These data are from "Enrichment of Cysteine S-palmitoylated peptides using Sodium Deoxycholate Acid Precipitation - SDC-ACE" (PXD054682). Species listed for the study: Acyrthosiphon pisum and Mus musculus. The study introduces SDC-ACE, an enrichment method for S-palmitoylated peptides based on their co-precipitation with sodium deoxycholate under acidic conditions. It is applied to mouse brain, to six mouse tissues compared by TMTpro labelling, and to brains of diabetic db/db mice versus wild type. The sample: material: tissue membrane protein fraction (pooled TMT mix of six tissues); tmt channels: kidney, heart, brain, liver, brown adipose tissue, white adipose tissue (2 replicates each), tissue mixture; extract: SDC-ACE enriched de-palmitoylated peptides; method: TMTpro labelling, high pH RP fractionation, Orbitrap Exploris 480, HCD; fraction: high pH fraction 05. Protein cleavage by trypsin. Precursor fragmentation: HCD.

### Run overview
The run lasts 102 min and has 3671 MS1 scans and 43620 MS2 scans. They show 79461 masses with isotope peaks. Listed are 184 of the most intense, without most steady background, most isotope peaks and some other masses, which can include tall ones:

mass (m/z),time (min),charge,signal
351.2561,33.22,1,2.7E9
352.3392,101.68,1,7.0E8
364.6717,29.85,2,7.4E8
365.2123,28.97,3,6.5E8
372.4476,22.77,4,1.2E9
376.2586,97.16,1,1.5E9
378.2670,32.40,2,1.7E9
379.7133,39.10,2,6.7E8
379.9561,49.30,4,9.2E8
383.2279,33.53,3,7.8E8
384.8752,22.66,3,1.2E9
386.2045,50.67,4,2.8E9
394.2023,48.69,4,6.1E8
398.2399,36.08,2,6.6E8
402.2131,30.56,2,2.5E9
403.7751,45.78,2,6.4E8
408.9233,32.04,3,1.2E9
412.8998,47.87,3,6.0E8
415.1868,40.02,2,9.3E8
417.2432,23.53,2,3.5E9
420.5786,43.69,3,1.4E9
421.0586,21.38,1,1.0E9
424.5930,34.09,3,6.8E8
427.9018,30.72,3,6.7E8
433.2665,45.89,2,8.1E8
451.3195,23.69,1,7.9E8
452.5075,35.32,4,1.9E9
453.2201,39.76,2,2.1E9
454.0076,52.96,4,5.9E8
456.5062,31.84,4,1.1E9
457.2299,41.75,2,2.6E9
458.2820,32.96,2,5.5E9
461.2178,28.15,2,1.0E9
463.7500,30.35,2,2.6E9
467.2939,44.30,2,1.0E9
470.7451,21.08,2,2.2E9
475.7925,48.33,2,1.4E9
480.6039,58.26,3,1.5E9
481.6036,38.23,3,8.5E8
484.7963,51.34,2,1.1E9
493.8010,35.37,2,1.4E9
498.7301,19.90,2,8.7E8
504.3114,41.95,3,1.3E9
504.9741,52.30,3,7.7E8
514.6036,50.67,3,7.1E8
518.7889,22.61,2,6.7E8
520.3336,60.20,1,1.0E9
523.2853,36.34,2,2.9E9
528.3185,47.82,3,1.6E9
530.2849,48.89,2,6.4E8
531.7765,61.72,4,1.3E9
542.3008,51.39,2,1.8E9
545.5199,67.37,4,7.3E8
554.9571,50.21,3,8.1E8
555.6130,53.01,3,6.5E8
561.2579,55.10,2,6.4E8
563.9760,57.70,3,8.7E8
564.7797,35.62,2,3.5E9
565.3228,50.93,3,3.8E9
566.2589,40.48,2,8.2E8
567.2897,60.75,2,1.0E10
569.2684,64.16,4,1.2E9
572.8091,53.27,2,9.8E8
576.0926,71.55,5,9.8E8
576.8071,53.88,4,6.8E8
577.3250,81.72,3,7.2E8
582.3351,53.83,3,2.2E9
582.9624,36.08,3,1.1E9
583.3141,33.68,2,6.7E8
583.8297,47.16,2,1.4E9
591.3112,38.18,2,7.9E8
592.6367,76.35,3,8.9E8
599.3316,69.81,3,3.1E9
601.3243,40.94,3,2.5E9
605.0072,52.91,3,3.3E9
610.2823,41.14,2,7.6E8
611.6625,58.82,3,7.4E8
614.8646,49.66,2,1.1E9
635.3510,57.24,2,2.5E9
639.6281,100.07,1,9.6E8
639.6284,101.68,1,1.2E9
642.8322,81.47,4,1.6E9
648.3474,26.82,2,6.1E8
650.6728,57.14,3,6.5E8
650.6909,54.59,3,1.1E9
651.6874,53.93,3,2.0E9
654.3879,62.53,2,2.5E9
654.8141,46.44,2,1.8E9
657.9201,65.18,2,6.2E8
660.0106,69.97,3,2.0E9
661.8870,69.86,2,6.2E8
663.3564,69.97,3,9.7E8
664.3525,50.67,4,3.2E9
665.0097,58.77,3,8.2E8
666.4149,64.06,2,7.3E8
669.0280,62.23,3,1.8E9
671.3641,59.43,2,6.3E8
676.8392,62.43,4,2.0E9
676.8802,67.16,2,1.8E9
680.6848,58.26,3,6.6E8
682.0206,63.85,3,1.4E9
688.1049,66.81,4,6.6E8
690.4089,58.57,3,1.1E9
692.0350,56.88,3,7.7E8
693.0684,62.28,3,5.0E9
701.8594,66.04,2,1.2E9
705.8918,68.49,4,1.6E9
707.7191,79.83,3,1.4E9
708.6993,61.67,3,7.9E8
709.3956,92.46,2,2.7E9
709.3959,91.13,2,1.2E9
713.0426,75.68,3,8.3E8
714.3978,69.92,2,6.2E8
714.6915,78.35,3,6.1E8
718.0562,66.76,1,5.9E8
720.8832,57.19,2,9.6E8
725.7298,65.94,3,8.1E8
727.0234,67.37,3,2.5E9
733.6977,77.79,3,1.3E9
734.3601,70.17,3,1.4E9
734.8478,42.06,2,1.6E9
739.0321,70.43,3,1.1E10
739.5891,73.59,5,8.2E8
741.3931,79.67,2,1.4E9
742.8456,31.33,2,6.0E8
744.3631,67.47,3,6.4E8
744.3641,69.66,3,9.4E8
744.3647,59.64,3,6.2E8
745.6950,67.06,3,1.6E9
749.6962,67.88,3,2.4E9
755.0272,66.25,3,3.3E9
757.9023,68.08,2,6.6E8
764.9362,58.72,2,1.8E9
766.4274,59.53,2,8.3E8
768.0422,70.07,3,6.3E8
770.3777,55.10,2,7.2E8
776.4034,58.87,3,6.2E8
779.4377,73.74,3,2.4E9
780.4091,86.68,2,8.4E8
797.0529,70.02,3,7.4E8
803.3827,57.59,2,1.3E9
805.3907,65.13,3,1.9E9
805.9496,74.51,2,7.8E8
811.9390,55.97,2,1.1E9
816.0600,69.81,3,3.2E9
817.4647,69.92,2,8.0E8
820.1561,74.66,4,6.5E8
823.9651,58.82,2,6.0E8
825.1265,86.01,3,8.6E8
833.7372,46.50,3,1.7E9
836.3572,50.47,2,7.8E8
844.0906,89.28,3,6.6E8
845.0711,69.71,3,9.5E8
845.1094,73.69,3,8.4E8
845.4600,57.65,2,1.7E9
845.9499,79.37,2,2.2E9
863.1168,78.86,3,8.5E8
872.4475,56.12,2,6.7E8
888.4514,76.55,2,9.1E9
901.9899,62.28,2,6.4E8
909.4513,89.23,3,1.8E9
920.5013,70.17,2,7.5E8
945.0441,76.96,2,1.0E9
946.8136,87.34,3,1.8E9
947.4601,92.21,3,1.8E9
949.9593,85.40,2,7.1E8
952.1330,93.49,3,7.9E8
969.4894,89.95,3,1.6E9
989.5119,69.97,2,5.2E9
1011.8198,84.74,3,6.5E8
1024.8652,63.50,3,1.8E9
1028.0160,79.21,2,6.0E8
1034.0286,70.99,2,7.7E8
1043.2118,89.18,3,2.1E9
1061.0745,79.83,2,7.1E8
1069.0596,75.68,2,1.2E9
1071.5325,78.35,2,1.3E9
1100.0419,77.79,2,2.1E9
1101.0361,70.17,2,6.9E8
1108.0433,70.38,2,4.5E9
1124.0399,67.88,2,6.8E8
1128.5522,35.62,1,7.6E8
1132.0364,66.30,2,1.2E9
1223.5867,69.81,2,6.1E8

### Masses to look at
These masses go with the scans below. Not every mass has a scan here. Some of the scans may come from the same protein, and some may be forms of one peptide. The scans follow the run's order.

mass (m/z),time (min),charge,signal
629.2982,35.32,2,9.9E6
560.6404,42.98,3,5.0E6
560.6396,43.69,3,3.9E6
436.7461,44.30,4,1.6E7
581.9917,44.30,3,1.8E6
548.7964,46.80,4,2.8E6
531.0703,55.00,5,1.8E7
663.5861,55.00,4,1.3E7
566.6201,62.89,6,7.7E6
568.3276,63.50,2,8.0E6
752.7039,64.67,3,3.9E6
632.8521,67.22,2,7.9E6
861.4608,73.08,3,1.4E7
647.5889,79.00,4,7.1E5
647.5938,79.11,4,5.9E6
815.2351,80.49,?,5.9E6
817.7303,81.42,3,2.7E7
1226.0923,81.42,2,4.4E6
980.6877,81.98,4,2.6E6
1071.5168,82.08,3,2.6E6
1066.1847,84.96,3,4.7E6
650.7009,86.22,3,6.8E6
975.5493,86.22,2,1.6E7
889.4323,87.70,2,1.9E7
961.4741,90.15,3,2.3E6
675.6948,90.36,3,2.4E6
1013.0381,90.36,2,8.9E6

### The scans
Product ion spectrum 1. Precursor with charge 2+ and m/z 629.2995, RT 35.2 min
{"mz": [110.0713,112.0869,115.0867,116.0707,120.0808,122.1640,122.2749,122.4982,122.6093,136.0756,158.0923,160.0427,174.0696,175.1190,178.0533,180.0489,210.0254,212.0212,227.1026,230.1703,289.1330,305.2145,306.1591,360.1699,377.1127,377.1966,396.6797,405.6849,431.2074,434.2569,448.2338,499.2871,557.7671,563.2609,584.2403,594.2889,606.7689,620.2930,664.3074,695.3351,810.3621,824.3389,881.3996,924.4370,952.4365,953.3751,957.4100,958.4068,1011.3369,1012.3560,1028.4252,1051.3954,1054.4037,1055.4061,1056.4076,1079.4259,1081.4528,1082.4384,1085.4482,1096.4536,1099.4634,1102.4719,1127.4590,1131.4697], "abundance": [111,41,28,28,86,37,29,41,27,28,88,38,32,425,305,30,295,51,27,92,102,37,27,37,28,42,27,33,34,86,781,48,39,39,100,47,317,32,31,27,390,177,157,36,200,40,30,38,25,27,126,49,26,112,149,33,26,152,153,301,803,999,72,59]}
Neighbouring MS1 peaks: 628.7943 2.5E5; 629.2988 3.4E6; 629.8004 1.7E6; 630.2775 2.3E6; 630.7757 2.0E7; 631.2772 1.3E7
Annotation: 112.0869 [imm. R-NH3] | 158.0923 [y1-NH3] | 175.1190 [y1] | 289.1330 [y2-NH3] | 305.2145 [cleaved tag] | 306.1591 [y2] | 360.1699 [y3-NH3] | 377.1127 [internal C(+57.02)TD] | 377.1966 [y3] | 431.2074 [y4-NH3] | 434.2569 [b1] | 448.2338 [y4] | 563.2609 [y5] | 594.2889 [b2] | 620.2930 [precursor-H2O²⁺] | 664.3074 [y6] | 695.3351 [b3] | 810.3621 [b4] | 824.3389 [y7] | 881.3996 [b5] | 924.4370 [a6] | 952.4365 [b6]
Best hit: (+304.21)-EC(+57.02)TDAAMR
Conf.: 99%

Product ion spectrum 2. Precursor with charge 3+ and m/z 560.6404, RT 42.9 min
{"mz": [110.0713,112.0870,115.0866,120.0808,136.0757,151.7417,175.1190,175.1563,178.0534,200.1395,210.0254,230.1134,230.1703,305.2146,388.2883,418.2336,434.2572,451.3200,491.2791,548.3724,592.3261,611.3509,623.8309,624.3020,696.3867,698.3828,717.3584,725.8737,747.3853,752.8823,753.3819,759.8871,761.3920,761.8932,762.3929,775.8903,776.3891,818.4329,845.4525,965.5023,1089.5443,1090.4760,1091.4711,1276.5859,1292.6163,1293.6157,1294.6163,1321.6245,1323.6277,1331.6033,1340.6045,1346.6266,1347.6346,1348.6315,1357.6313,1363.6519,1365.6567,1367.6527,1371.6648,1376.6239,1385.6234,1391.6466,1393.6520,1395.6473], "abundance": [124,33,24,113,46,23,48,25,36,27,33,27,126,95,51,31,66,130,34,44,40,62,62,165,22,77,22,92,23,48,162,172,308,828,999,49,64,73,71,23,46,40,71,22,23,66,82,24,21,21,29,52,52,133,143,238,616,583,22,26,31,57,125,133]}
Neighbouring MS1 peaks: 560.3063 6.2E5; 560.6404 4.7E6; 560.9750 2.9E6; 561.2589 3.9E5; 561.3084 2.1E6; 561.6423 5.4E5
Annotation: 112.0870 [imm. R-NH3] | 120.0808 [imm. F] | 305.2146 [cleaved tag] | 418.2336 [b5²⁺] | 434.2572 [b1] | 451.3200 [y1] | 491.2791 [b2] | 592.3261 [b3] | 611.3509 [y2] | 623.8309 [y8²⁺] | 698.3828 [y3] | 818.4329 [b5-NH3] | 845.4525 [y4] | 965.5023 [b6-NH3]
Best hit: (+304.21)-EGTSRFSC(+57.02)K(+304.21)
Conf.: 90%

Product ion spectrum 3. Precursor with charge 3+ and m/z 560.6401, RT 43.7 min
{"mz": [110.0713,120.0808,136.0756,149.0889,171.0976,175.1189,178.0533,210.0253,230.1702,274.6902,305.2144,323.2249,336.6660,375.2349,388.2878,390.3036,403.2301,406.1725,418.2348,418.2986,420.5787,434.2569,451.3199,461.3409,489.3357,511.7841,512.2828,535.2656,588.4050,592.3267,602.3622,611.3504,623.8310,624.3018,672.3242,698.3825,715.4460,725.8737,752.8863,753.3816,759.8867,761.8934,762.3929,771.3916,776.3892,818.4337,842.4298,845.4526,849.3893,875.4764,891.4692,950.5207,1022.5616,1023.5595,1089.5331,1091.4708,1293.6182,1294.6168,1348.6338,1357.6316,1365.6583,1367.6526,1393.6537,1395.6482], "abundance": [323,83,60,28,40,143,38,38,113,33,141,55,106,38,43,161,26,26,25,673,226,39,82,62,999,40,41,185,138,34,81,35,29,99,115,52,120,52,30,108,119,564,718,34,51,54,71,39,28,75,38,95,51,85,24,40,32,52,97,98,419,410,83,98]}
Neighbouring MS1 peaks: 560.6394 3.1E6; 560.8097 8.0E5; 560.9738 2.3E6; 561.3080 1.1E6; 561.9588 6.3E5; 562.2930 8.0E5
Same precursor as scan 2. Shared peaks include that scan's b1, b3, b5²⁺, y1, y2, y3, y4 and y8²⁺.
Annotation: 120.0808 [imm. F] | 305.2144 [cleaved tag] | 418.2348 [b5²⁺] | 434.2569 [b1] | 451.3199 [y1] | 592.3267 [b3] | 611.3504 [y2] | 623.8310 [y8²⁺] | 698.3825 [y3] | 818.4337 [b5-NH3] | 845.4526 [y4]
Best hit: (+304.21)-EGTSRFSC(+57.02)K(+304.21)
Conf.: 90%

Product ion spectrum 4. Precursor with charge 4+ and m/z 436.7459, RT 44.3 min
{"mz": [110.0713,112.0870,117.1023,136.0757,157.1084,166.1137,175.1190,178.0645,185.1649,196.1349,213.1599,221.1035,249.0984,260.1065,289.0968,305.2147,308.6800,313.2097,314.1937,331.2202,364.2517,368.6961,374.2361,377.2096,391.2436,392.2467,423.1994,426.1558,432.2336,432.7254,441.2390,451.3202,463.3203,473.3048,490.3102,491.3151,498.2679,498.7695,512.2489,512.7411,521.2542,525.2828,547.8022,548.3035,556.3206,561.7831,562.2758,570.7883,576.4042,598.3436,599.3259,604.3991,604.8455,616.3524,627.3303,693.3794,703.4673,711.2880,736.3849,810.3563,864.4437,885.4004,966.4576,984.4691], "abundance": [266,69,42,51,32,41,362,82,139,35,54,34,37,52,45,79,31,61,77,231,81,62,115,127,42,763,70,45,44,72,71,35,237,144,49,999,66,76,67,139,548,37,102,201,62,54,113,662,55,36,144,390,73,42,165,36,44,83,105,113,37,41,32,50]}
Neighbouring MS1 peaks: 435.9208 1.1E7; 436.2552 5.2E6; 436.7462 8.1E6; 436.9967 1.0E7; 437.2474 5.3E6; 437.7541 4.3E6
Annotation: 110.0713 [imm. H] | 112.0870 [imm. R-NH3] | 157.1084 [y1-H2O] | 166.1137 [y2²⁺] | 175.1190 [y1] | 185.1649 [internal VI-CO] | 213.1599 [internal VI] | 260.1065 [internal VC(+57.02)] | 289.0968 [internal C(+57.02)Q] | 305.2147 [cleaved tag] | 308.6800 [y5²⁺] | 313.2097 [y2-H2O] | 314.1937 [y2-NH3] | 331.2202 [y2] | 364.2517 [a1] | 368.6961 [y6-NH3²⁺] | 377.2096 [y6²⁺] | 392.2467 [b1] | 423.1994 [internal HGID] | 426.1558 [internal C(+57.02)QH] | 432.2336 [y7-H2O²⁺] | 432.7254 [y7-NH3²⁺] | 441.2390 [y7²⁺] | 463.3203 [a2] | 473.3048 [b2-H2O] | 491.3151 [b2] | 512.2489 [y8-H2O²⁺] | 512.7411 [y8-NH3²⁺] | 521.2542 [y8²⁺] | 561.7831 [y9-H2O²⁺] | 562.2758 [y9-NH3²⁺] | 570.7883 [y9²⁺] | 576.4042 [a3] | 598.3436 [y5-H2O] | 599.3259 [y5-NH3] | 604.3991 [b3] | 616.3524 [y5] | 627.3303 [y10²⁺] | 703.4673 [b4] | 736.3849 [y6-NH3] | 864.4437 [y7-NH3]
Best hit: (+304.21)-SVIVC(+57.02)QHGIDRR
Conf.: 99%

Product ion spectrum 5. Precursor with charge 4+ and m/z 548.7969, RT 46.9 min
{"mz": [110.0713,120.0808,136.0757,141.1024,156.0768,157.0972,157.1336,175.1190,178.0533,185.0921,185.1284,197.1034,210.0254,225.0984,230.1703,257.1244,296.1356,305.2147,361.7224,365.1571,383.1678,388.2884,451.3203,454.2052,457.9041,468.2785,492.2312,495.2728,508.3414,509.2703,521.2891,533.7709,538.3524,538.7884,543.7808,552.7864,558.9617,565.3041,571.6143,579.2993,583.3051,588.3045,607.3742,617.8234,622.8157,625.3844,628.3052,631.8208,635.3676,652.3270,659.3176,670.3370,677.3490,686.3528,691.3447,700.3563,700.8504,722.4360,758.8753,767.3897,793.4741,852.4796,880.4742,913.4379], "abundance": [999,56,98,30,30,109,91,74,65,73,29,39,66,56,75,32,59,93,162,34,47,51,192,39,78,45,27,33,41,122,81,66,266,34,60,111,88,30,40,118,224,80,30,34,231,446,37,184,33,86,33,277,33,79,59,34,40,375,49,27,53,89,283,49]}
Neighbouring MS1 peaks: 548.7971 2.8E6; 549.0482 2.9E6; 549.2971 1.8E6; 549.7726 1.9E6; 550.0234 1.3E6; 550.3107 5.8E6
Annotation: 110.0713 [imm. H] | 136.0757 [imm. Y] | 157.0972 [internal SP-CO] | 185.0921 [internal SP] | 197.1034 [internal HS-CO] | 225.0984 [internal HS] | 296.1356 [internal HSA] | 305.2147 [cleaved tag] | 361.7224 [y4²⁺] | 383.1678 [internal HSAS] | 451.3203 [y1] | 468.2785 [b1] | 509.2703 [b6²⁺] | 538.3524 [y2] | 543.7808 [b7-H2O²⁺] | 552.7864 [b7²⁺] | 579.2993 [b8-H2O²⁺] | 583.3051 [b2] | 588.3045 [b8²⁺] | 607.3742 [y3-H2O] | 622.8157 [b9-H2O²⁺] | 625.3844 [y3] | 631.8208 [b9²⁺] | 652.3270 [b3-H2O] | 670.3370 [b3] | 691.3447 [b10-H2O²⁺] | 700.3563 [b10²⁺] | 722.4360 [y4] | 767.3897 [b4] | 793.4741 [y5] | 852.4796 [a5] | 880.4742 [b5]
Best hit: (+304.21)-YDSPLHSASHAPSSK(+304.21)
Conf.: 99%

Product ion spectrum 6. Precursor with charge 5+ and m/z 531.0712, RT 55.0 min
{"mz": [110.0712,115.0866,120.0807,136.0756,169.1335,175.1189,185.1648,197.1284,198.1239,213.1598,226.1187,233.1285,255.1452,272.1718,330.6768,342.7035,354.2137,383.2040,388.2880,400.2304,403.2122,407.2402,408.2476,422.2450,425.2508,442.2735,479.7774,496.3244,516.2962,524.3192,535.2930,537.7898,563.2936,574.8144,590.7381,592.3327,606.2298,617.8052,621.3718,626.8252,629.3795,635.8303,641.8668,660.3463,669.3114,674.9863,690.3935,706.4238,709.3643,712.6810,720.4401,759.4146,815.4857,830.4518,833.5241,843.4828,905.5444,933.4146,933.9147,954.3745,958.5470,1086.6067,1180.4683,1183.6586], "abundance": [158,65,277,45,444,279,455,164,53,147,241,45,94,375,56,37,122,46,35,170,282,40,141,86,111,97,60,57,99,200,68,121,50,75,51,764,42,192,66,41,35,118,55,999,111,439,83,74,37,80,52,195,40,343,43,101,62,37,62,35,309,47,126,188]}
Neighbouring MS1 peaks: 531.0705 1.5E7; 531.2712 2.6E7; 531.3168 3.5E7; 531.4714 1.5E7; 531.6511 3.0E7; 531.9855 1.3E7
Annotation: 110.0712 [imm. H] | 120.0807 [imm. F] | 175.1189 [y1] | 255.1452 [y2-NH3] | 272.1718 [y2] | 403.2122 [y3] | 422.2450 [b4²⁺] | 516.2962 [y4] | 535.2930 [b6²⁺] | 537.7898 [y9²⁺] | 617.8052 [y10²⁺] | 626.8252 [b8-H2O²⁺] | 629.3795 [y5] | 635.8303 [b8²⁺] | 674.9863 [b14³⁺] | 706.4238 [b3] | 709.3643 [b9²⁺] | 712.6810 [b15³⁺] | 815.4857 [a4] | 843.4828 [b4]
Best hit: IC(+57.02)K(+304.21)HPESNFC(+57.02)SRSDLLMPR
Conf.: 99%

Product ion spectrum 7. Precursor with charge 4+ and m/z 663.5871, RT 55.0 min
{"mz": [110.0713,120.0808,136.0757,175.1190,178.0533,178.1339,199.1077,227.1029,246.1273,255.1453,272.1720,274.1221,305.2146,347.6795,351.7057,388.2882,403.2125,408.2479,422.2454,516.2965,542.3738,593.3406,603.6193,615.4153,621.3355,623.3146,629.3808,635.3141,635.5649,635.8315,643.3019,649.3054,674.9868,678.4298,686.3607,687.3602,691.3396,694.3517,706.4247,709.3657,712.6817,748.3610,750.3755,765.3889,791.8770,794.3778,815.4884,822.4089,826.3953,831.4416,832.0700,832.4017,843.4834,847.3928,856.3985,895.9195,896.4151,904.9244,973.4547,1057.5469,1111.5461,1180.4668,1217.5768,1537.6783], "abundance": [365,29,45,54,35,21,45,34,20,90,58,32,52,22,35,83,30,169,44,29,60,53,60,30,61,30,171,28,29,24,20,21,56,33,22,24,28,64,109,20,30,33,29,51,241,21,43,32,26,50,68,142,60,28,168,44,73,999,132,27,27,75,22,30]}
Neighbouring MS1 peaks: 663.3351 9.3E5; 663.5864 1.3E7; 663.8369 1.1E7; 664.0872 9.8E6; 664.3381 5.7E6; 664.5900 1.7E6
The same neutral mass as scan 6, at another charge and at about the same time. Shared peaks include scan 6's b9²⁺, b14³⁺, b15³⁺, y1, y2, y3, y4 and y5.
Annotation: 110.0713 [imm. H] | 120.0808 [imm. F] | 175.1190 [y1] | 199.1077 [internal PE-CO] | 227.1029 [internal PE] | 246.1273 [a2] | 255.1453 [y2-NH3] | 272.1720 [y2] | 274.1221 [b2] | 305.2146 [cleaved tag] | 403.2125 [y3] | 422.2454 [b4²⁺] | 516.2965 [y4] | 593.3406 [internal C(+57.02)K(+304.21)] | 603.6193 [y15³⁺] | 629.3808 [y5] | 635.3141 [y18⁴⁺] | 635.5649 [y18⁴⁺+i] | 635.8315 [b8²⁺] | 649.3054 [y16³⁺] | 674.9868 [b14³⁺] | 678.4298 [a3] | 691.3396 [y11²⁺] | 706.4247 [b3] | 709.3657 [b9²⁺] | 712.6817 [b15³⁺] | 748.3610 [y12²⁺] | 750.3755 [b16³⁺] | 791.8770 [y13²⁺] | 815.4884 [a4] | 831.4416 [y7] | 843.4834 [b4] | 847.3928 [y14-H2O²⁺] | 856.3985 [y14²⁺] | 895.9195 [y15-H2O²⁺] | 896.4151 [y15-NH3²⁺] | 904.9244 [y15²⁺] | 973.4547 [y16²⁺] | 1057.5469 [y9-NH3] | 1217.5768 [y10-NH3]
Best hit: IC(+57.02)K(+304.21)HPESNFC(+57.02)SRSDLLMPR
Conf.: 99%

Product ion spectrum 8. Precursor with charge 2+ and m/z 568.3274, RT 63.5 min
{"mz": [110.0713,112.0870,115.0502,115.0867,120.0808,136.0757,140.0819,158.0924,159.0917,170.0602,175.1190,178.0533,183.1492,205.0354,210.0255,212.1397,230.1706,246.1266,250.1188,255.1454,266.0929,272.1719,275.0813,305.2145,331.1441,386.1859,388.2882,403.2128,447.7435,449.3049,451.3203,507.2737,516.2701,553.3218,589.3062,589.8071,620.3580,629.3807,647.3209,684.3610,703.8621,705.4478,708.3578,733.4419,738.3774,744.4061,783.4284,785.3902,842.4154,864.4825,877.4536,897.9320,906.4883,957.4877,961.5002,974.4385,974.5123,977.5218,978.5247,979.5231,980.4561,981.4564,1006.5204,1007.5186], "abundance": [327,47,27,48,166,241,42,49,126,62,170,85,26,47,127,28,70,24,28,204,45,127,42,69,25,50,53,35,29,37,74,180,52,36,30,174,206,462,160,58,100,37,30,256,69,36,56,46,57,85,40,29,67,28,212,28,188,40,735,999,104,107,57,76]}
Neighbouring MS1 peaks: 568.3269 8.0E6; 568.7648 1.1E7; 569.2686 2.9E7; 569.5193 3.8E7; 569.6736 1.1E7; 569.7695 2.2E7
Relative to scan 7, the neutral mass is about 1515.68 Da lighter. Recurring here: scan 7's y1, y2, y3 and y5.
Annotation: 112.0870 [imm. R-NH3] | 158.0924 [y1-NH3] | 175.1190 [y1] | 255.1454 [y2-NH3] | 272.1719 [y2] | 305.2145 [cleaved tag] | 386.1859 [y3-NH3] | 403.2128 [y3] | 507.2737 [b2] | 620.3580 [b3] | 629.3807 [y5] | 705.4478 [a4] | 733.4419 [b4] | 744.4061 [y6] | 864.4825 [b5]
Best hit: (+304.21)-SDLLMPR
Conf.: 99%

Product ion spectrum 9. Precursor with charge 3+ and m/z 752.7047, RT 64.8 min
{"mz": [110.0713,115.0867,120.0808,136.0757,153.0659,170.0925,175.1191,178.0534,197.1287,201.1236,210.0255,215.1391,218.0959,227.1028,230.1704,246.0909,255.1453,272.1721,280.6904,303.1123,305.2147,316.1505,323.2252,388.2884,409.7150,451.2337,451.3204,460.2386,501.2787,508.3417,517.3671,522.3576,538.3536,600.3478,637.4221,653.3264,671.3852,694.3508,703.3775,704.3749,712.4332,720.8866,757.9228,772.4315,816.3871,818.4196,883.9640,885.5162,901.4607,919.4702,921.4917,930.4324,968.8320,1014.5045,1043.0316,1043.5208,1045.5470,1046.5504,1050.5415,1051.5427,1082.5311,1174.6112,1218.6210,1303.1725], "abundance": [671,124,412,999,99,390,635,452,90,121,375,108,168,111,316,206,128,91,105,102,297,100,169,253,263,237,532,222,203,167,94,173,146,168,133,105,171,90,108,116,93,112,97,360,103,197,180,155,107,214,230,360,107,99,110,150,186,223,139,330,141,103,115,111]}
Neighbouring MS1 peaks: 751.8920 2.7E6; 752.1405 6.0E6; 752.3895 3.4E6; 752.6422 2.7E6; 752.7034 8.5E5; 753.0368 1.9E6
Annotation: 136.0757 [imm. Y] | 305.2147 [cleaved tag] | 451.3204 [y1] | 522.3576 [y2] | 653.3264 [b3] | 816.3871 [b4] | 930.4324 [b5] | 1043.5208 [b6]
Best hit: (+304.21)-C(+57.02)TSYNIPC(+57.02)TSDMAK(+304.21)
Conf.: 90%

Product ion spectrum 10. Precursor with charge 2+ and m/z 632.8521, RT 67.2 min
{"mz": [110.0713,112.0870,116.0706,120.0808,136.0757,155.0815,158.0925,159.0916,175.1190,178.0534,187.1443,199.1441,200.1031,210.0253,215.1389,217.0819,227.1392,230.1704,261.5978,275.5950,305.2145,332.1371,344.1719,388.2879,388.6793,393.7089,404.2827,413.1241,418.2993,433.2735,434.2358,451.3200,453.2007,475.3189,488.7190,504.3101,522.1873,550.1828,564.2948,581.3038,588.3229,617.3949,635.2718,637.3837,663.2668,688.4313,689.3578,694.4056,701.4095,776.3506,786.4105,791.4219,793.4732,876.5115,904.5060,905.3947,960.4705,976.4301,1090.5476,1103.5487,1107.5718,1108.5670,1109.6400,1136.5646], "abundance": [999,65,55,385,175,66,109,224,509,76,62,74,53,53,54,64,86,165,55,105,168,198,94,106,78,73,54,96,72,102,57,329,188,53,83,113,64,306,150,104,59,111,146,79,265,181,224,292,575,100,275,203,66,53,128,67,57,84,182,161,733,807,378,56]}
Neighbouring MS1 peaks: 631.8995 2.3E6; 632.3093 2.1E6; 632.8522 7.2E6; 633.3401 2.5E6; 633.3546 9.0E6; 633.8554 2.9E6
Annotation: 112.0870 [imm. R-NH3] | 158.0925 [y1-NH3] | 159.0916 [imm. W] | 175.1190 [y1] | 305.2145 [cleaved tag] | 344.1719 [y2-NH3] | 564.2948 [b3] | 588.3229 [y5] | 701.4095 [y6] | 791.4219 [b6] | 876.5115 [a7] | 904.5060 [b7]
Best hit: (+304.21)-SGDIGGLWR
Conf.: 99%

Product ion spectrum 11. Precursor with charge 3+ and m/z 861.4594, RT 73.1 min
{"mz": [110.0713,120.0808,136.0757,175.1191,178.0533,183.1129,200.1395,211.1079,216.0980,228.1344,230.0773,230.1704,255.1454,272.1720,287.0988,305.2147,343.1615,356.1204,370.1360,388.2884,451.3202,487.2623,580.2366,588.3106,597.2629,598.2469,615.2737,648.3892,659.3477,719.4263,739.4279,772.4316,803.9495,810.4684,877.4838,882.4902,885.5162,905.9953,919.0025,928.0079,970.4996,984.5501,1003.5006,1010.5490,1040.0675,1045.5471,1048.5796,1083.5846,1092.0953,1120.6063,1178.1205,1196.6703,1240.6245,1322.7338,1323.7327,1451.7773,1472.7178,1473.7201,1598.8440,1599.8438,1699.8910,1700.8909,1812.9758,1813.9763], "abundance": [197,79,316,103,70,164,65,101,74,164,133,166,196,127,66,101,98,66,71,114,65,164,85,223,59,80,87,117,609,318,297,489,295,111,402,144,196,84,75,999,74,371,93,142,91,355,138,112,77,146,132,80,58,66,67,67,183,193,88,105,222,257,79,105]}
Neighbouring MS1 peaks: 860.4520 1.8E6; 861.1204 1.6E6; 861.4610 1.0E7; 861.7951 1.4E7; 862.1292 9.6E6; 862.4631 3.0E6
Annotation: 120.0808 [imm. F] | 175.1191 [y1] | 200.1395 [a2] | 211.1079 [b2-NH3] | 216.0980 [internal SQ] | 228.1344 [b2] | 230.0773 [internal ND] | 255.1454 [y2-NH3] | 272.1720 [y2] | 287.0988 [internal NDG] | 305.2147 [cleaved tag] | 343.1615 [b3] | 487.2623 [y5] | 588.3106 [y6] | 597.2629 [b6-H2O] | 598.2469 [b6-NH3] | 615.2737 [b6] | 659.3477 [y7] | 739.4279 [y11²⁺] | 772.4316 [y8] | 803.9495 [y12²⁺] | 810.4684 [internal TFEK(+304.21)] | 877.4838 [y13²⁺] | 885.5162 [y9] | 919.0025 [y14-H2O²⁺] | 928.0079 [y14²⁺] | 984.5501 [y15²⁺] | 1040.0675 [y16-NH3²⁺] | 1045.5471 [y10] | 1048.5796 [y16²⁺] | 1083.5846 [y17-NH3²⁺] | 1092.0953 [y17²⁺] | 1120.6063 [y18²⁺] | 1178.1205 [y19²⁺]
Best hit: LNDGSQITFEK(+304.21)C(+57.02)LIATGGTPR
Conf.: 99%

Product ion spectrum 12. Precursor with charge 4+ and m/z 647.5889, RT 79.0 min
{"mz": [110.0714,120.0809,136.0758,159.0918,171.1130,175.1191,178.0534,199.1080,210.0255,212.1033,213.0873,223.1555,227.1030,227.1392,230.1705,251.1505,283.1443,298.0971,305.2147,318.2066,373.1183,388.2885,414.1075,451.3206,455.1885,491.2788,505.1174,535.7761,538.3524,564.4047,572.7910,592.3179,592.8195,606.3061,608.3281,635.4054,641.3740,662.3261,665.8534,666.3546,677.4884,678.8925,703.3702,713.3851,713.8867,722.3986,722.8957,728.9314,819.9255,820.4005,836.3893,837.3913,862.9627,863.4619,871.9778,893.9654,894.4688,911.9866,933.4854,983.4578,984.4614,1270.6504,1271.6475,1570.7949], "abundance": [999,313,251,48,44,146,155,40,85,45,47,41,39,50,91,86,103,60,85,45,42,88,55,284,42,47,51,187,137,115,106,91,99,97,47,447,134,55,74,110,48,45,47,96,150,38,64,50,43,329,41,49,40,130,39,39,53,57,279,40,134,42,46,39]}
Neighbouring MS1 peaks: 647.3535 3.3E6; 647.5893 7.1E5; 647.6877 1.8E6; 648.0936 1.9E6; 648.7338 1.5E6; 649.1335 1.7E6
Annotation: 110.0714 [imm. H] | 120.0809 [imm. F] | 213.0873 [internal PD] | 223.1555 [internal LH-CO] | 251.1505 [internal LH] | 298.0971 [internal C(+57.02)H] | 305.2147 [cleaved tag] | 318.2066 [y3²⁺] | 373.1183 [internal PDC(+57.02)] | 451.3206 [y1] | 491.2788 [b2] | 535.7761 [b7²⁺] | 538.3524 [y2] | 572.7910 [y7²⁺] | 592.3179 [b8²⁺] | 592.8195 [b8²⁺+i] | 606.3061 [b3] | 635.4054 [y3] | 665.8534 [b9²⁺] | 666.3546 [b9²⁺+i] | 713.3851 [b10-H2O²⁺] | 713.8867 [b10-H2O²⁺+i] | 722.3986 [b10²⁺] | 722.8957 [b10²⁺+i] | 820.4005 [b5] | 933.4854 [b6]
Best hit: (+304.21)-GEDVDLHLFLPDC(+57.02)HPSK(+304.21)
Conf.: 90%

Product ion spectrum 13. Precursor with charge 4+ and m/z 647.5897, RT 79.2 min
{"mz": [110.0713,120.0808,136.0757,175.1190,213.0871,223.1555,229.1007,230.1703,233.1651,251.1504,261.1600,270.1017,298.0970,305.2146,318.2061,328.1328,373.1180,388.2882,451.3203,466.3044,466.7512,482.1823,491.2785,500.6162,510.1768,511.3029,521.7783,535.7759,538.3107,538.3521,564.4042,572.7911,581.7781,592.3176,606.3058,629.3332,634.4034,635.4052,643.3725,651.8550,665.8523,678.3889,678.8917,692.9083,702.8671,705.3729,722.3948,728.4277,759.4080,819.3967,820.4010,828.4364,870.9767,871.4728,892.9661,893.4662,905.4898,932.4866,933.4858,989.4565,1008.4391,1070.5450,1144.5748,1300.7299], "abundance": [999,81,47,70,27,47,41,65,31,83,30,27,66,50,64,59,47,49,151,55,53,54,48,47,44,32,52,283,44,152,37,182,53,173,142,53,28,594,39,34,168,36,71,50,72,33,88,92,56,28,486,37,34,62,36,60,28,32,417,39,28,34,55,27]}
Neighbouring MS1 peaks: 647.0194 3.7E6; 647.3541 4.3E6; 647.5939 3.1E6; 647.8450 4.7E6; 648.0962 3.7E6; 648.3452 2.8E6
Same precursor as scan 12 and at about the same time. Recurring here: scan 12's b8²⁺, b9²⁺, b10²⁺, y1, y2, y3, y3²⁺ and y7²⁺.
Annotation: 110.0713 [imm. H] | 120.0808 [imm. F] | 213.0871 [internal PD] | 223.1555 [internal LH-CO] | 233.1651 [internal LF-CO] | 251.1504 [internal LH] | 261.1600 [internal LF] | 270.1017 [internal C(+57.02)H-CO] | 298.0970 [internal C(+57.02)H] | 305.2146 [cleaved tag] | 318.2061 [y3²⁺] | 373.1180 [internal PDC(+57.02)] | 451.3203 [y1] | 466.7512 [y5²⁺] | 482.1823 [internal C(+57.02)HPS] | 491.2785 [b2] | 510.1768 [internal PDC(+57.02)H] | 511.3029 [internal LHLF] | 535.7759 [b7²⁺] | 538.3521 [y2] | 572.7911 [y7²⁺] | 592.3176 [b8²⁺] | 606.3058 [b3] | 629.3332 [y8²⁺] | 635.4052 [y3] | 665.8523 [b9²⁺] | 702.8671 [y9²⁺] | 705.3729 [b4] | 722.3948 [b10²⁺] | 759.4080 [y10²⁺] | 820.4010 [b5] | 828.4364 [b12²⁺] | 905.4898 [a6] | 932.4866 [y5] | 933.4858 [b6] | 1070.5450 [b7] | 1144.5748 [y7]
Best hit: (+304.21)-GEDVDLHLFLPDC(+57.02)HPSK(+304.21)
Conf.: 90%

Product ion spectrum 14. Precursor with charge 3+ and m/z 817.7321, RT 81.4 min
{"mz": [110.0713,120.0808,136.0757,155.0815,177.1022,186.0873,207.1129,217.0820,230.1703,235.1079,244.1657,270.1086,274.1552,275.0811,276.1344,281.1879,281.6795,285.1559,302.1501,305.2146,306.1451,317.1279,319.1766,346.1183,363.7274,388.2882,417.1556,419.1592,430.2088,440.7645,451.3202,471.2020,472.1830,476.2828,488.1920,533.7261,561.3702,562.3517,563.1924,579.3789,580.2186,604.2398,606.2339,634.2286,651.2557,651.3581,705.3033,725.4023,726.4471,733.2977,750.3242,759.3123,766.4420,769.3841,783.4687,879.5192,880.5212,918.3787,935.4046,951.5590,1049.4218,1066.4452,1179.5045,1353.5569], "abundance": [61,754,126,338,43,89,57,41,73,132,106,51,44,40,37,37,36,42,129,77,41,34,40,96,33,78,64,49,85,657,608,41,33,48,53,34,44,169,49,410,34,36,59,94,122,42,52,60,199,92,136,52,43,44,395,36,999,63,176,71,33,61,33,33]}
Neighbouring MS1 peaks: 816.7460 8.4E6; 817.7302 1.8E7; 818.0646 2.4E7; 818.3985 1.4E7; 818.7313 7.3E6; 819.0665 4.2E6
Annotation: 120.0808 [imm. F] | 136.0757 [imm. Y] | 155.0815 [internal PG] | 186.0873 [internal NA] | 207.1129 [a2] | 217.0820 [internal TD] | 235.1079 [b2] | 275.0811 [internal C(+57.02)N] | 276.1344 [internal FQ] | 281.6795 [y2-NH3²⁺] | 285.1559 [internal NAV] | 302.1501 [internal PGF] | 305.2146 [cleaved tag] | 306.1451 [b3] | 317.1279 [internal GQM] | 346.1183 [internal AC(+57.02)N] | 363.7274 [y3²⁺] | 417.1556 [internal AAC(+57.02)N] | 419.1592 [internal MATD] | 430.2088 [internal PGFQ] | 440.7645 [y5²⁺] | 451.3202 [y1] | 476.2828 [y6²⁺] | 561.3702 [y2-H2O] | 562.3517 [y2-NH3] | 563.1924 [b5-NH3] | 579.3789 [y2] | 580.2186 [b5] | 634.2286 [b6-NH3] | 651.2557 [b6] | 726.4471 [y3] | 733.2977 [b7-NH3] | 750.3242 [b7] | 766.4420 [y4-NH3] | 783.4687 [y4] | 880.5212 [y5] | 918.3787 [b9-NH3] | 935.4046 [b9] | 951.5590 [y6] | 1049.4218 [b10-NH3] | 1066.4452 [b10] | 1353.5569 [b13]
Best hit: YAAC(+57.02)NAVGQMATDFAPGFQK(+304.21)
Conf.: 99%

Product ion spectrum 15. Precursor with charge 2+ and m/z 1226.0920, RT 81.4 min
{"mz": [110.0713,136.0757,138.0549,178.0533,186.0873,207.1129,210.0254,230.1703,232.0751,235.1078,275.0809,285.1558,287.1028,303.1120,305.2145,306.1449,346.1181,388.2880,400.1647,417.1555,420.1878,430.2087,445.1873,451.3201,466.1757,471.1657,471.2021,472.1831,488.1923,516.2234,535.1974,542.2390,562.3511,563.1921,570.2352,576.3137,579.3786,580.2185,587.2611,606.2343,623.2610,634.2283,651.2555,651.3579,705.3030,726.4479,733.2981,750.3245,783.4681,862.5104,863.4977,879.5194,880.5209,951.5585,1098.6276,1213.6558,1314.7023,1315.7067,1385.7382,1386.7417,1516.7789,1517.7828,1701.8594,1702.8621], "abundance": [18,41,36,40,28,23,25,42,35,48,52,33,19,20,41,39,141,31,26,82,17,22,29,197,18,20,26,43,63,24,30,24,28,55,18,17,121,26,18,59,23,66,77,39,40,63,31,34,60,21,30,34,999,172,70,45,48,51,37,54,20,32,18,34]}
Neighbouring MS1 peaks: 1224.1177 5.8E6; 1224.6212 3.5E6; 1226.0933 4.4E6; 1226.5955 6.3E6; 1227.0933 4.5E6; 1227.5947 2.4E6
The same neutral mass as scan 14, in a different charge state and at about the same time. Recurring here: that scan's b6, b7, y1, y2, y3, y4, y5 and y6.
Annotation: 136.0757 [imm. Y] | 186.0873 [internal NA] | 207.1129 [a2] | 232.0751 [internal AC(+57.02)] | 235.1078 [b2] | 275.0809 [internal C(+57.02)N] | 285.1558 [internal NAV] | 303.1120 [internal AAC(+57.02)] | 305.2145 [cleaved tag] | 306.1449 [b3] | 346.1181 [internal AC(+57.02)N] | 417.1555 [internal AAC(+57.02)N] | 430.2087 [internal PGFQ] | 445.1873 [internal C(+57.02)NAV] | 451.3201 [y1] | 466.1757 [b4] | 562.3511 [y2-NH3] | 563.1921 [b5-NH3] | 579.3786 [y2] | 580.2185 [b5] | 623.2610 [a6] | 634.2283 [b6-NH3] | 651.2555 [b6] | 726.4479 [y3] | 733.2981 [b7-NH3] | 750.3245 [b7] | 783.4681 [y4] | 863.4977 [y5-NH3] | 880.5209 [y5] | 951.5585 [y6] | 1098.6276 [y7] | 1213.6558 [y8] | 1314.7023 [y9] | 1315.7067 [y9+i] | 1385.7382 [y10] | 1386.7417 [y10+i] | 1516.7789 [y11] | 1517.7828 [y11+i] | 1701.8594 [y13] | 1702.8621 [y13+i]
Best hit: YAAC(+57.02)NAVGQMATDFAPGFQK(+304.21)
Conf.: 99%

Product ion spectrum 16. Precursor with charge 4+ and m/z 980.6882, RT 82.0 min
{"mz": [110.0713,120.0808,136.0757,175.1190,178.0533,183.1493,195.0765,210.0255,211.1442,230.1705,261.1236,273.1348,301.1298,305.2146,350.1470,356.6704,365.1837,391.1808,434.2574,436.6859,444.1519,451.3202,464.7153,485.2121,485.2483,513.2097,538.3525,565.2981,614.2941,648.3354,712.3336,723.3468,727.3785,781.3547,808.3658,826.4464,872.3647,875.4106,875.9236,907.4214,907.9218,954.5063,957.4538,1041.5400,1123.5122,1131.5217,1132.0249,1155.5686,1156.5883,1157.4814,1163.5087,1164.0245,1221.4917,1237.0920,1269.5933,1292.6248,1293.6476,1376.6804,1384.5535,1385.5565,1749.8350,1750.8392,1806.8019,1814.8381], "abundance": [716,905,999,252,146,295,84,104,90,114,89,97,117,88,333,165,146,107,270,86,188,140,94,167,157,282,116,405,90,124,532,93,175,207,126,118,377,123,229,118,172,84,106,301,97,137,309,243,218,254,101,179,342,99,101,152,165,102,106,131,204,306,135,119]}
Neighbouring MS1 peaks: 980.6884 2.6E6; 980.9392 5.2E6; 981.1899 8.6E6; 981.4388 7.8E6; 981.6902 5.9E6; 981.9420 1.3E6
Annotation: 110.0713 [imm. H] | 120.0808 [imm. F] | 136.0757 [imm. Y] | 175.1190 [y1] | 183.1493 [internal PI-CO] | 211.1442 [internal PI] | 261.1236 [internal YP] | 273.1348 [internal HY-CO] | 301.1298 [internal HY] | 305.2146 [cleaved tag] | 350.1470 [internal PDH] | 434.2574 [b1] | 485.2483 [y3] | 513.2097 [internal PDHY] | 565.2981 [b2] | 614.2941 [y4] | 648.3354 [b3-CH4SO] | 712.3336 [b3] | 723.3468 [internal PIPDHY] | 727.3785 [y5] | 808.3658 [b4-CH4SO] | 826.4464 [y6] | 872.3647 [b4] | 907.4214 [y14²⁺] | 907.9218 [y14²⁺+i] | 954.5063 [y7] | 1041.5400 [y8] | 1221.4917 [b7] | 1384.5535 [b8] | 1385.5565 [b8+i] | 1749.8350 [y14-CH4SO] | 1750.8392 [y14-CH4SO+i]
Best hit: (+304.21)-EMM(+15.99)C(+57.02)FSDYPIPDHYPNYM(+15.99)HNSQVLEYFR
Conf.: 98%

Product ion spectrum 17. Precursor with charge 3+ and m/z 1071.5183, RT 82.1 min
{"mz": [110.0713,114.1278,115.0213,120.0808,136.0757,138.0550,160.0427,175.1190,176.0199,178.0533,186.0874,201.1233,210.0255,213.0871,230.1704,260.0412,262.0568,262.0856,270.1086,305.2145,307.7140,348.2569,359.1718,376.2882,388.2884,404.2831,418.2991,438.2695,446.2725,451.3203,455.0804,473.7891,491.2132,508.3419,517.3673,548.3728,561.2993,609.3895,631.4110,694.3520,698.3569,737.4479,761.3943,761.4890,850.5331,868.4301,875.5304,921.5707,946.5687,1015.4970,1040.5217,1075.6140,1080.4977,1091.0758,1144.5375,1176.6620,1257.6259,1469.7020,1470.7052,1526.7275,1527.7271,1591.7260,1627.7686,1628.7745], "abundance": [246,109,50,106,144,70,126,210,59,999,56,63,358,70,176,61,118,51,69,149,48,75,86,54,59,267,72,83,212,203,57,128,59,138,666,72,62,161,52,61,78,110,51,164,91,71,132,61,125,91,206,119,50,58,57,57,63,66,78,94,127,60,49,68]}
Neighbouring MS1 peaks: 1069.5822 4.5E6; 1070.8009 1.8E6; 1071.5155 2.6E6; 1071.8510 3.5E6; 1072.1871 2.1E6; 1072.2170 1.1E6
Annotation: 110.0713 [imm. H] | 120.0808 [imm. F] | 175.1190 [y1] | 270.1086 [internal GPD] | 305.2145 [cleaved tag] | 359.1718 [internal PFN] | 376.2882 [a1] | 404.2831 [b1] | 446.2725 [y4] | 517.3673 [b2] | 561.2993 [y5] | 698.3569 [y6] | 761.4890 [b4] | 868.4301 [y8-CH4SO] | 875.5304 [b5] | 946.5687 [b6] | 1015.4970 [y9-CH4SO] | 1075.6140 [b7] | 1144.5375 [y10-CH4SO] | 1176.6620 [b8] | 1257.6259 [y11-CH4SO] | 1469.7020 [y13-CH4SO] | 1470.7052 [y13-CH4SO+i] | 1526.7275 [y14-CH4SO] | 1527.7271 [y14-CH4SO+i] | 1627.7686 [y15-CH4SO] | 1628.7745 [y15-CH4SO+i]
Best hit: (+304.21)-VLPFNAETC(+57.02)NATGPDLEFSM(+15.99)HDGTIR
Conf.: 90%

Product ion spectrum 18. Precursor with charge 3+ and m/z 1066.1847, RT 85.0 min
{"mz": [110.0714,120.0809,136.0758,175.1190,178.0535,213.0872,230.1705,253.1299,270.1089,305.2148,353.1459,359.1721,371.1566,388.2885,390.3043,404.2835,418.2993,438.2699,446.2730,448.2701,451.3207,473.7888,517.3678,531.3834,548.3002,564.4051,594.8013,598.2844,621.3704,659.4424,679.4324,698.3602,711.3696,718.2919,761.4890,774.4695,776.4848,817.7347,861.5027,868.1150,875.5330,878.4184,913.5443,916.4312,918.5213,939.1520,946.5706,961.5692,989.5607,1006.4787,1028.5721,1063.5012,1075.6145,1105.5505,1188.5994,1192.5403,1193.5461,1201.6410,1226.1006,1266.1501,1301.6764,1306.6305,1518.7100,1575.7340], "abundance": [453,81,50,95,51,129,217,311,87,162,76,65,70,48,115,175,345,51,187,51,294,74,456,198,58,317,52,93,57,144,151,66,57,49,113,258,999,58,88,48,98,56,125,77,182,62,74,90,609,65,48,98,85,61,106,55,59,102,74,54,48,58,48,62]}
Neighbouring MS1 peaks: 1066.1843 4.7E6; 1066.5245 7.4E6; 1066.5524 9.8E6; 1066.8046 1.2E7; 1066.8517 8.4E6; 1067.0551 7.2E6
Compared with scan 17, the neutral mass is about 16.00 Da lighter. Recurring here: that scan's b2, b4, b5, b6, b7, y1, y4 and y6.
Annotation: 110.0714 [imm. H] | 120.0809 [imm. F] | 175.1190 [y1] | 270.1089 [internal GPD] | 305.2148 [cleaved tag] | 359.1721 [internal PFN] | 371.1566 [internal TGPD] | 404.2835 [b1] | 446.2730 [y4] | 517.3678 [b2] | 698.3602 [y6] | 761.4890 [b4] | 875.5330 [b5] | 916.4312 [y8] | 946.5706 [b6] | 1063.5012 [y9] | 1075.6145 [b7] | 1192.5403 [y10] | 1193.5461 [y10+i]
Best hit: (+304.21)-VLPFNAETC(+57.02)NATGPDLEFSMHDGTIR
Conf.: 90%

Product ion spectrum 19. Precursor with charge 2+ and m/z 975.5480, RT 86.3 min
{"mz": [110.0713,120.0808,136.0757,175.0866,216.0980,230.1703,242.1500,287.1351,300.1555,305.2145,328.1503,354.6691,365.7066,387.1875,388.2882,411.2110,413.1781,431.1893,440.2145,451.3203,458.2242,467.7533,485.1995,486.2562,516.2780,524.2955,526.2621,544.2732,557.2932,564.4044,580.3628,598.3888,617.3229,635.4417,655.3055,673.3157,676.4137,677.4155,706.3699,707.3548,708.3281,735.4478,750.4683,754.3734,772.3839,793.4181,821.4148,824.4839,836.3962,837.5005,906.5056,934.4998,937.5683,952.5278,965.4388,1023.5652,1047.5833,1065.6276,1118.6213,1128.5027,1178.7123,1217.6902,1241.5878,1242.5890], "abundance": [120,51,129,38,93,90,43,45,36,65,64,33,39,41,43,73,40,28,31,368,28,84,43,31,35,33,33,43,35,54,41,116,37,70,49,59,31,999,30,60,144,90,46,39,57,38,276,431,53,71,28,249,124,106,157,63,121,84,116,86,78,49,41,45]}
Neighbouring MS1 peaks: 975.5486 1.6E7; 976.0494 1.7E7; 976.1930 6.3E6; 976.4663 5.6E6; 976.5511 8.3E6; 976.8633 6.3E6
Annotation: 120.0808 [imm. F] | 216.0980 [b2] | 242.1500 [internal IQ] | 287.1351 [b3] | 300.1555 [internal GIE] | 305.2145 [cleaved tag] | 387.1875 [internal SGIE] | 413.1781 [b5-H2O] | 431.1893 [b5] | 451.3203 [y1] | 516.2780 [a6] | 526.2621 [b6-H2O] | 544.2732 [b6] | 580.3628 [y2] | 655.3055 [b7-H2O] | 673.3157 [b7] | 677.4155 [y3] | 754.3734 [b8-H2O] | 772.3839 [b8] | 824.4839 [y4] | 937.5683 [y5] | 1065.6276 [y6] | 1178.7123 [y7]
Best hit: SQASGIEVIQLFPEK(+304.21)
Conf.: 99%

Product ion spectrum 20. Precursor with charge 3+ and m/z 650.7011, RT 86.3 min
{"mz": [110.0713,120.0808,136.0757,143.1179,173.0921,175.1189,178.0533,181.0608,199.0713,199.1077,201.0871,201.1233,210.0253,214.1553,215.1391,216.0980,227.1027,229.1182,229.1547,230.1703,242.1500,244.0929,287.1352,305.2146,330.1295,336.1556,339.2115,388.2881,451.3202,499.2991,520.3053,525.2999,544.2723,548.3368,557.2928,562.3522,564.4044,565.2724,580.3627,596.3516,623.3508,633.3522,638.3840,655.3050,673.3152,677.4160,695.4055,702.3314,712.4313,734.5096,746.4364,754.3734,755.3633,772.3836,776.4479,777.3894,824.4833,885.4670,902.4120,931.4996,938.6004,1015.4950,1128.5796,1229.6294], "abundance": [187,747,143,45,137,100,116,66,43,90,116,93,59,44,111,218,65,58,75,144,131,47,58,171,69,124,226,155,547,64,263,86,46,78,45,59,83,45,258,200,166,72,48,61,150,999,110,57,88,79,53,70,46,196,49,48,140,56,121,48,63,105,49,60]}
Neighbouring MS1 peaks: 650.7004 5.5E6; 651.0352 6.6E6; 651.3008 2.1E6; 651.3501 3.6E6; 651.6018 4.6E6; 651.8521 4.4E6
Same neutral mass as scan 19, in a different charge state and at about the same time. Shared peaks include that scan's b3, b6, b7, b8, y1, y2, y3 and y4.
Annotation: 120.0808 [imm. F] | 199.0713 [b2-NH3] | 199.1077 [internal PE-CO] | 201.1233 [internal EV-CO] | 214.1553 [internal IQ-CO] | 216.0980 [b2] | 227.1027 [internal PE] | 229.1182 [internal EV] | 242.1500 [internal IQ] | 287.1352 [b3] | 305.2146 [cleaved tag] | 339.2115 [y3²⁺] | 451.3202 [y1] | 544.2723 [b6] | 562.3522 [y2-H2O] | 580.3627 [y2] | 655.3050 [b7-H2O] | 673.3152 [b7] | 677.4160 [y3] | 695.4055 [y9-NH3²⁺] | 754.3734 [b8-H2O] | 755.3633 [b8-NH3] | 772.3836 [b8] | 824.4833 [y4] | 885.4670 [b9]
Best hit: SQASGIEVIQLFPEK(+304.21)
Conf.: 99%

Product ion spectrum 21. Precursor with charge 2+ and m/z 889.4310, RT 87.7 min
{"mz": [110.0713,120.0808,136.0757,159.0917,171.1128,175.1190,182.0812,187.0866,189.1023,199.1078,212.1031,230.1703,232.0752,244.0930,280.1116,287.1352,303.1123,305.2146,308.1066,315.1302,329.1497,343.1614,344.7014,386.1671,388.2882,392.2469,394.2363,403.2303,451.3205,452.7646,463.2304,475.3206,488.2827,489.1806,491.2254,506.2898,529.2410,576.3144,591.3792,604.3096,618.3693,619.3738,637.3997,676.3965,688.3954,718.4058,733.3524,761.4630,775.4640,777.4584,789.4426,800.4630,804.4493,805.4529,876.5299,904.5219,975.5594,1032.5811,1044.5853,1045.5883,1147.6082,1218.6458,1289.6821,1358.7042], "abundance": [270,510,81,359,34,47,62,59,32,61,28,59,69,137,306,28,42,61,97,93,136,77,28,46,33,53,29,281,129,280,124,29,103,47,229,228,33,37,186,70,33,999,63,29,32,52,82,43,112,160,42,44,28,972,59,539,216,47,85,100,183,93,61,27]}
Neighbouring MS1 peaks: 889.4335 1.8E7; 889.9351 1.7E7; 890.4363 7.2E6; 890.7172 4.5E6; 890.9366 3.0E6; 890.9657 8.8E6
Annotation: 120.0808 [imm. F] | 136.0757 [imm. Y] | 159.0917 [imm. W] | 171.1128 [internal VA] | 182.0812 [y1] | 232.0752 [internal AC(+57.02)] | 244.0930 [internal AGD] | 280.1116 [internal C(+57.02)F-CO] | 303.1123 [internal AAC(+57.02)] | 305.2146 [cleaved tag] | 308.1066 [internal C(+57.02)F] | 315.1302 [internal AGDA] | 329.1497 [y2] | 343.1614 [internal VAGD] | 392.2469 [b1] | 488.2827 [b2-H2O] | 489.1806 [y3] | 506.2898 [b2] | 591.3792 [a3] | 619.3738 [b3] | 777.4584 [a4] | 805.4529 [b4] | 876.5299 [a5] | 904.5219 [b5] | 975.5594 [b6] | 1032.5811 [b7] | 1147.6082 [b8] | 1218.6458 [b9] | 1289.6821 [b10]
Best hit: (+304.21)-SNIWVAGDAAC(+57.02)FY
Conf.: 99%

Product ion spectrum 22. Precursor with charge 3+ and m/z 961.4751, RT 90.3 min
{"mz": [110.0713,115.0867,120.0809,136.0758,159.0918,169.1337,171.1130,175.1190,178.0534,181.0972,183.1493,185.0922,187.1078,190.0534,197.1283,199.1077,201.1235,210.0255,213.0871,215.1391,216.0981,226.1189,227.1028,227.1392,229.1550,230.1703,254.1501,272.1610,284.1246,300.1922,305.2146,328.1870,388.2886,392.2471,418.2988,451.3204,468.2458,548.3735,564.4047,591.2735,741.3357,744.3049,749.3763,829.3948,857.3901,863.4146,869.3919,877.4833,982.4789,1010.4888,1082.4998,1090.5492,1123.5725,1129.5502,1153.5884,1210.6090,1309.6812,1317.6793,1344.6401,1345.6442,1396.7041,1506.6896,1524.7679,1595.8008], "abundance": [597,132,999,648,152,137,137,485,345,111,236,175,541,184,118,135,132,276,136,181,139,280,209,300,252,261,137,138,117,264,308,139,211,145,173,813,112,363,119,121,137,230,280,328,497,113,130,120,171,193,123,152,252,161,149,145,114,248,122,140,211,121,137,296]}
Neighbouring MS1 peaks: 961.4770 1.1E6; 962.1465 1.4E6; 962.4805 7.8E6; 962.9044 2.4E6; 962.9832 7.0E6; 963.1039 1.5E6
Annotation: no ion series assigned
Best hit: no confident match

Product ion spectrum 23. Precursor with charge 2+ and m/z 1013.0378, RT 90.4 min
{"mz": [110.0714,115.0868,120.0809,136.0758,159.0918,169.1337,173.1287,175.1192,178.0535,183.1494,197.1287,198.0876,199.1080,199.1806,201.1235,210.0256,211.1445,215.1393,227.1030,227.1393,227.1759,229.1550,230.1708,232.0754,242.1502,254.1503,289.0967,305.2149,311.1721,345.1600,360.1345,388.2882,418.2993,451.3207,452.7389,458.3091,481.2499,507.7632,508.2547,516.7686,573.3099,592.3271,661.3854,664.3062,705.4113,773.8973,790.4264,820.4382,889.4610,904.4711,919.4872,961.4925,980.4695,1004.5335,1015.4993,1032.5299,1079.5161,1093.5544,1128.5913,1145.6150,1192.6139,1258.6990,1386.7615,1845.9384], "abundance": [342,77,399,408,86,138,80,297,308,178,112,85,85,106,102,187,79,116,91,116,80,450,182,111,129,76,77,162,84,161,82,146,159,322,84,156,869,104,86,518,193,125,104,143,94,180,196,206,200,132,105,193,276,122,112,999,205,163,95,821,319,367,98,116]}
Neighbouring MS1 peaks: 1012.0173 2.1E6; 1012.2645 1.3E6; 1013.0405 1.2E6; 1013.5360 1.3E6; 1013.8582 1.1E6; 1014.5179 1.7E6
Annotation: 136.0758 [imm. Y] | 242.1502 [internal GAL] | 305.2149 [cleaved tag] | 345.1600 [internal C(+57.02)AL] | 360.1345 [internal QC(+57.02)A] | 418.2993 [b1] | 661.3854 [b3] | 790.4264 [b4] | 904.4711 [b5] | 961.4925 [b6] | 1004.5335 [precursor-NH3²⁺] | 1015.4993 [b7-NH3] | 1032.5299 [b7] | 1128.5913 [b8-NH3] | 1145.6150 [b8] | 1258.6990 [b9] | 1386.7615 [b10]
Best hit: (+304.21)-LNEENGALLQC(+57.02)ALLY
Conf.: 99%

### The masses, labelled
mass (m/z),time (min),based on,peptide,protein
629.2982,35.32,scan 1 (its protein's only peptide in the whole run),(+304.21)-EC(+57.02)TDAAMR,Ano10 (rests on one peptide)
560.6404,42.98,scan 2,(+304.21)-EGTSRFSC(+57.02)K(+304.21),Adh1
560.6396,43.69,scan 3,(+304.21)-EGTSRFSC(+57.02)K(+304.21),Adh1
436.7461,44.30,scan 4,(+304.21)-SVIVC(+57.02)QHGIDRR,Bltp1
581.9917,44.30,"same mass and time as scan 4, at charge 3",(+304.21)-SVIVC(+57.02)QHGIDRR,Bltp1
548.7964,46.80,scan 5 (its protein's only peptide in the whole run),(+304.21)-YDSPLHSASHAPSSK(+304.21),Ablim1 (rests on one peptide)
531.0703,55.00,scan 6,IC(+57.02)K(+304.21)HPESNFC(+57.02)SRSDLLMPR,Adh1
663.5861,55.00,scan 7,IC(+57.02)K(+304.21)HPESNFC(+57.02)SRSDLLMPR,Adh1
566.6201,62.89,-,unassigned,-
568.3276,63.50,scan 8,(+304.21)-SDLLMPR,Adh1
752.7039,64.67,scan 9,(+304.21)-C(+57.02)TSYNIPC(+57.02)TSDMAK(+304.21),Sec24c
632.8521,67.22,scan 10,(+304.21)-SGDIGGLWR,Fmo5
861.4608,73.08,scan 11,LNDGSQITFEK(+304.21)C(+57.02)LIATGGTPR,Aifm1
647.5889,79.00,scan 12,(+304.21)-GEDVDLHLFLPDC(+57.02)HPSK(+304.21),Bltp1
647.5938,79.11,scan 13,(+304.21)-GEDVDLHLFLPDC(+57.02)HPSK(+304.21),Bltp1
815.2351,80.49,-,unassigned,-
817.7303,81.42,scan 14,YAAC(+57.02)NAVGQMATDFAPGFQK(+304.21),Ipo5
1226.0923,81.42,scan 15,YAAC(+57.02)NAVGQMATDFAPGFQK(+304.21),Ipo5
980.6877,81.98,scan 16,(+304.21)-EMM(+15.99)C(+57.02)FSDYPIPDHYPNYM(+15.99)HNSQVLEYFR,Fmo5
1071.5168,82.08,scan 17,(+304.21)-VLPFNAETC(+57.02)NATGPDLEFSM(+15.99)HDGTIR,Wdr47
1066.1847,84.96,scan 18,(+304.21)-VLPFNAETC(+57.02)NATGPDLEFSMHDGTIR,Wdr47
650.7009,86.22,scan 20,SQASGIEVIQLFPEK(+304.21),Aifm1
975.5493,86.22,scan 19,SQASGIEVIQLFPEK(+304.21),Aifm1
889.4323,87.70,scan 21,(+304.21)-SNIWVAGDAAC(+57.02)FY,Aifm1
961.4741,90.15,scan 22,unassigned,-
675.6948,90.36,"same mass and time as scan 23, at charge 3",(+304.21)-LNEENGALLQC(+57.02)ALLY,Sec24c
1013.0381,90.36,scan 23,(+304.21)-LNEENGALLQC(+57.02)ALLY,Sec24c

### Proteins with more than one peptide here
- Scans 2, 3, 6, 7 and 8: 3 peptides of Alcohol dehydrogenase 1 (Adh1, P00329). These scans cover residues 103-121 and 126-134 of its 375 residues.
- Scans 4, 12 and 13: 2 peptides of Bridge-like lipid transfer protein family member 1 (Bltp1, A2AAE1). These scans cover residues 585-601 and 958-969 of its 5005 residues.
- Scans 9 and 23: 2 peptides of SEC24 homolog C, COPII coat complex component (Sec24c, G3X972). These scans cover residues 378-391 and 801-815 of its 1096 residues.
- Scans 10 and 16: 2 peptides of Flavin-containing monooxygenase 5 (Fmo5, P97872). These scans cover residues 35-43 and 66-93 of its 533 residues.
- Scans 11, 19, 20 and 21: 3 peptides of Apoptosis-inducing factor 1, mitochondrial (Aifm1, Q9Z0X1). These scans cover residues 244-264, 322-336 and 430-442 of its 612 residues.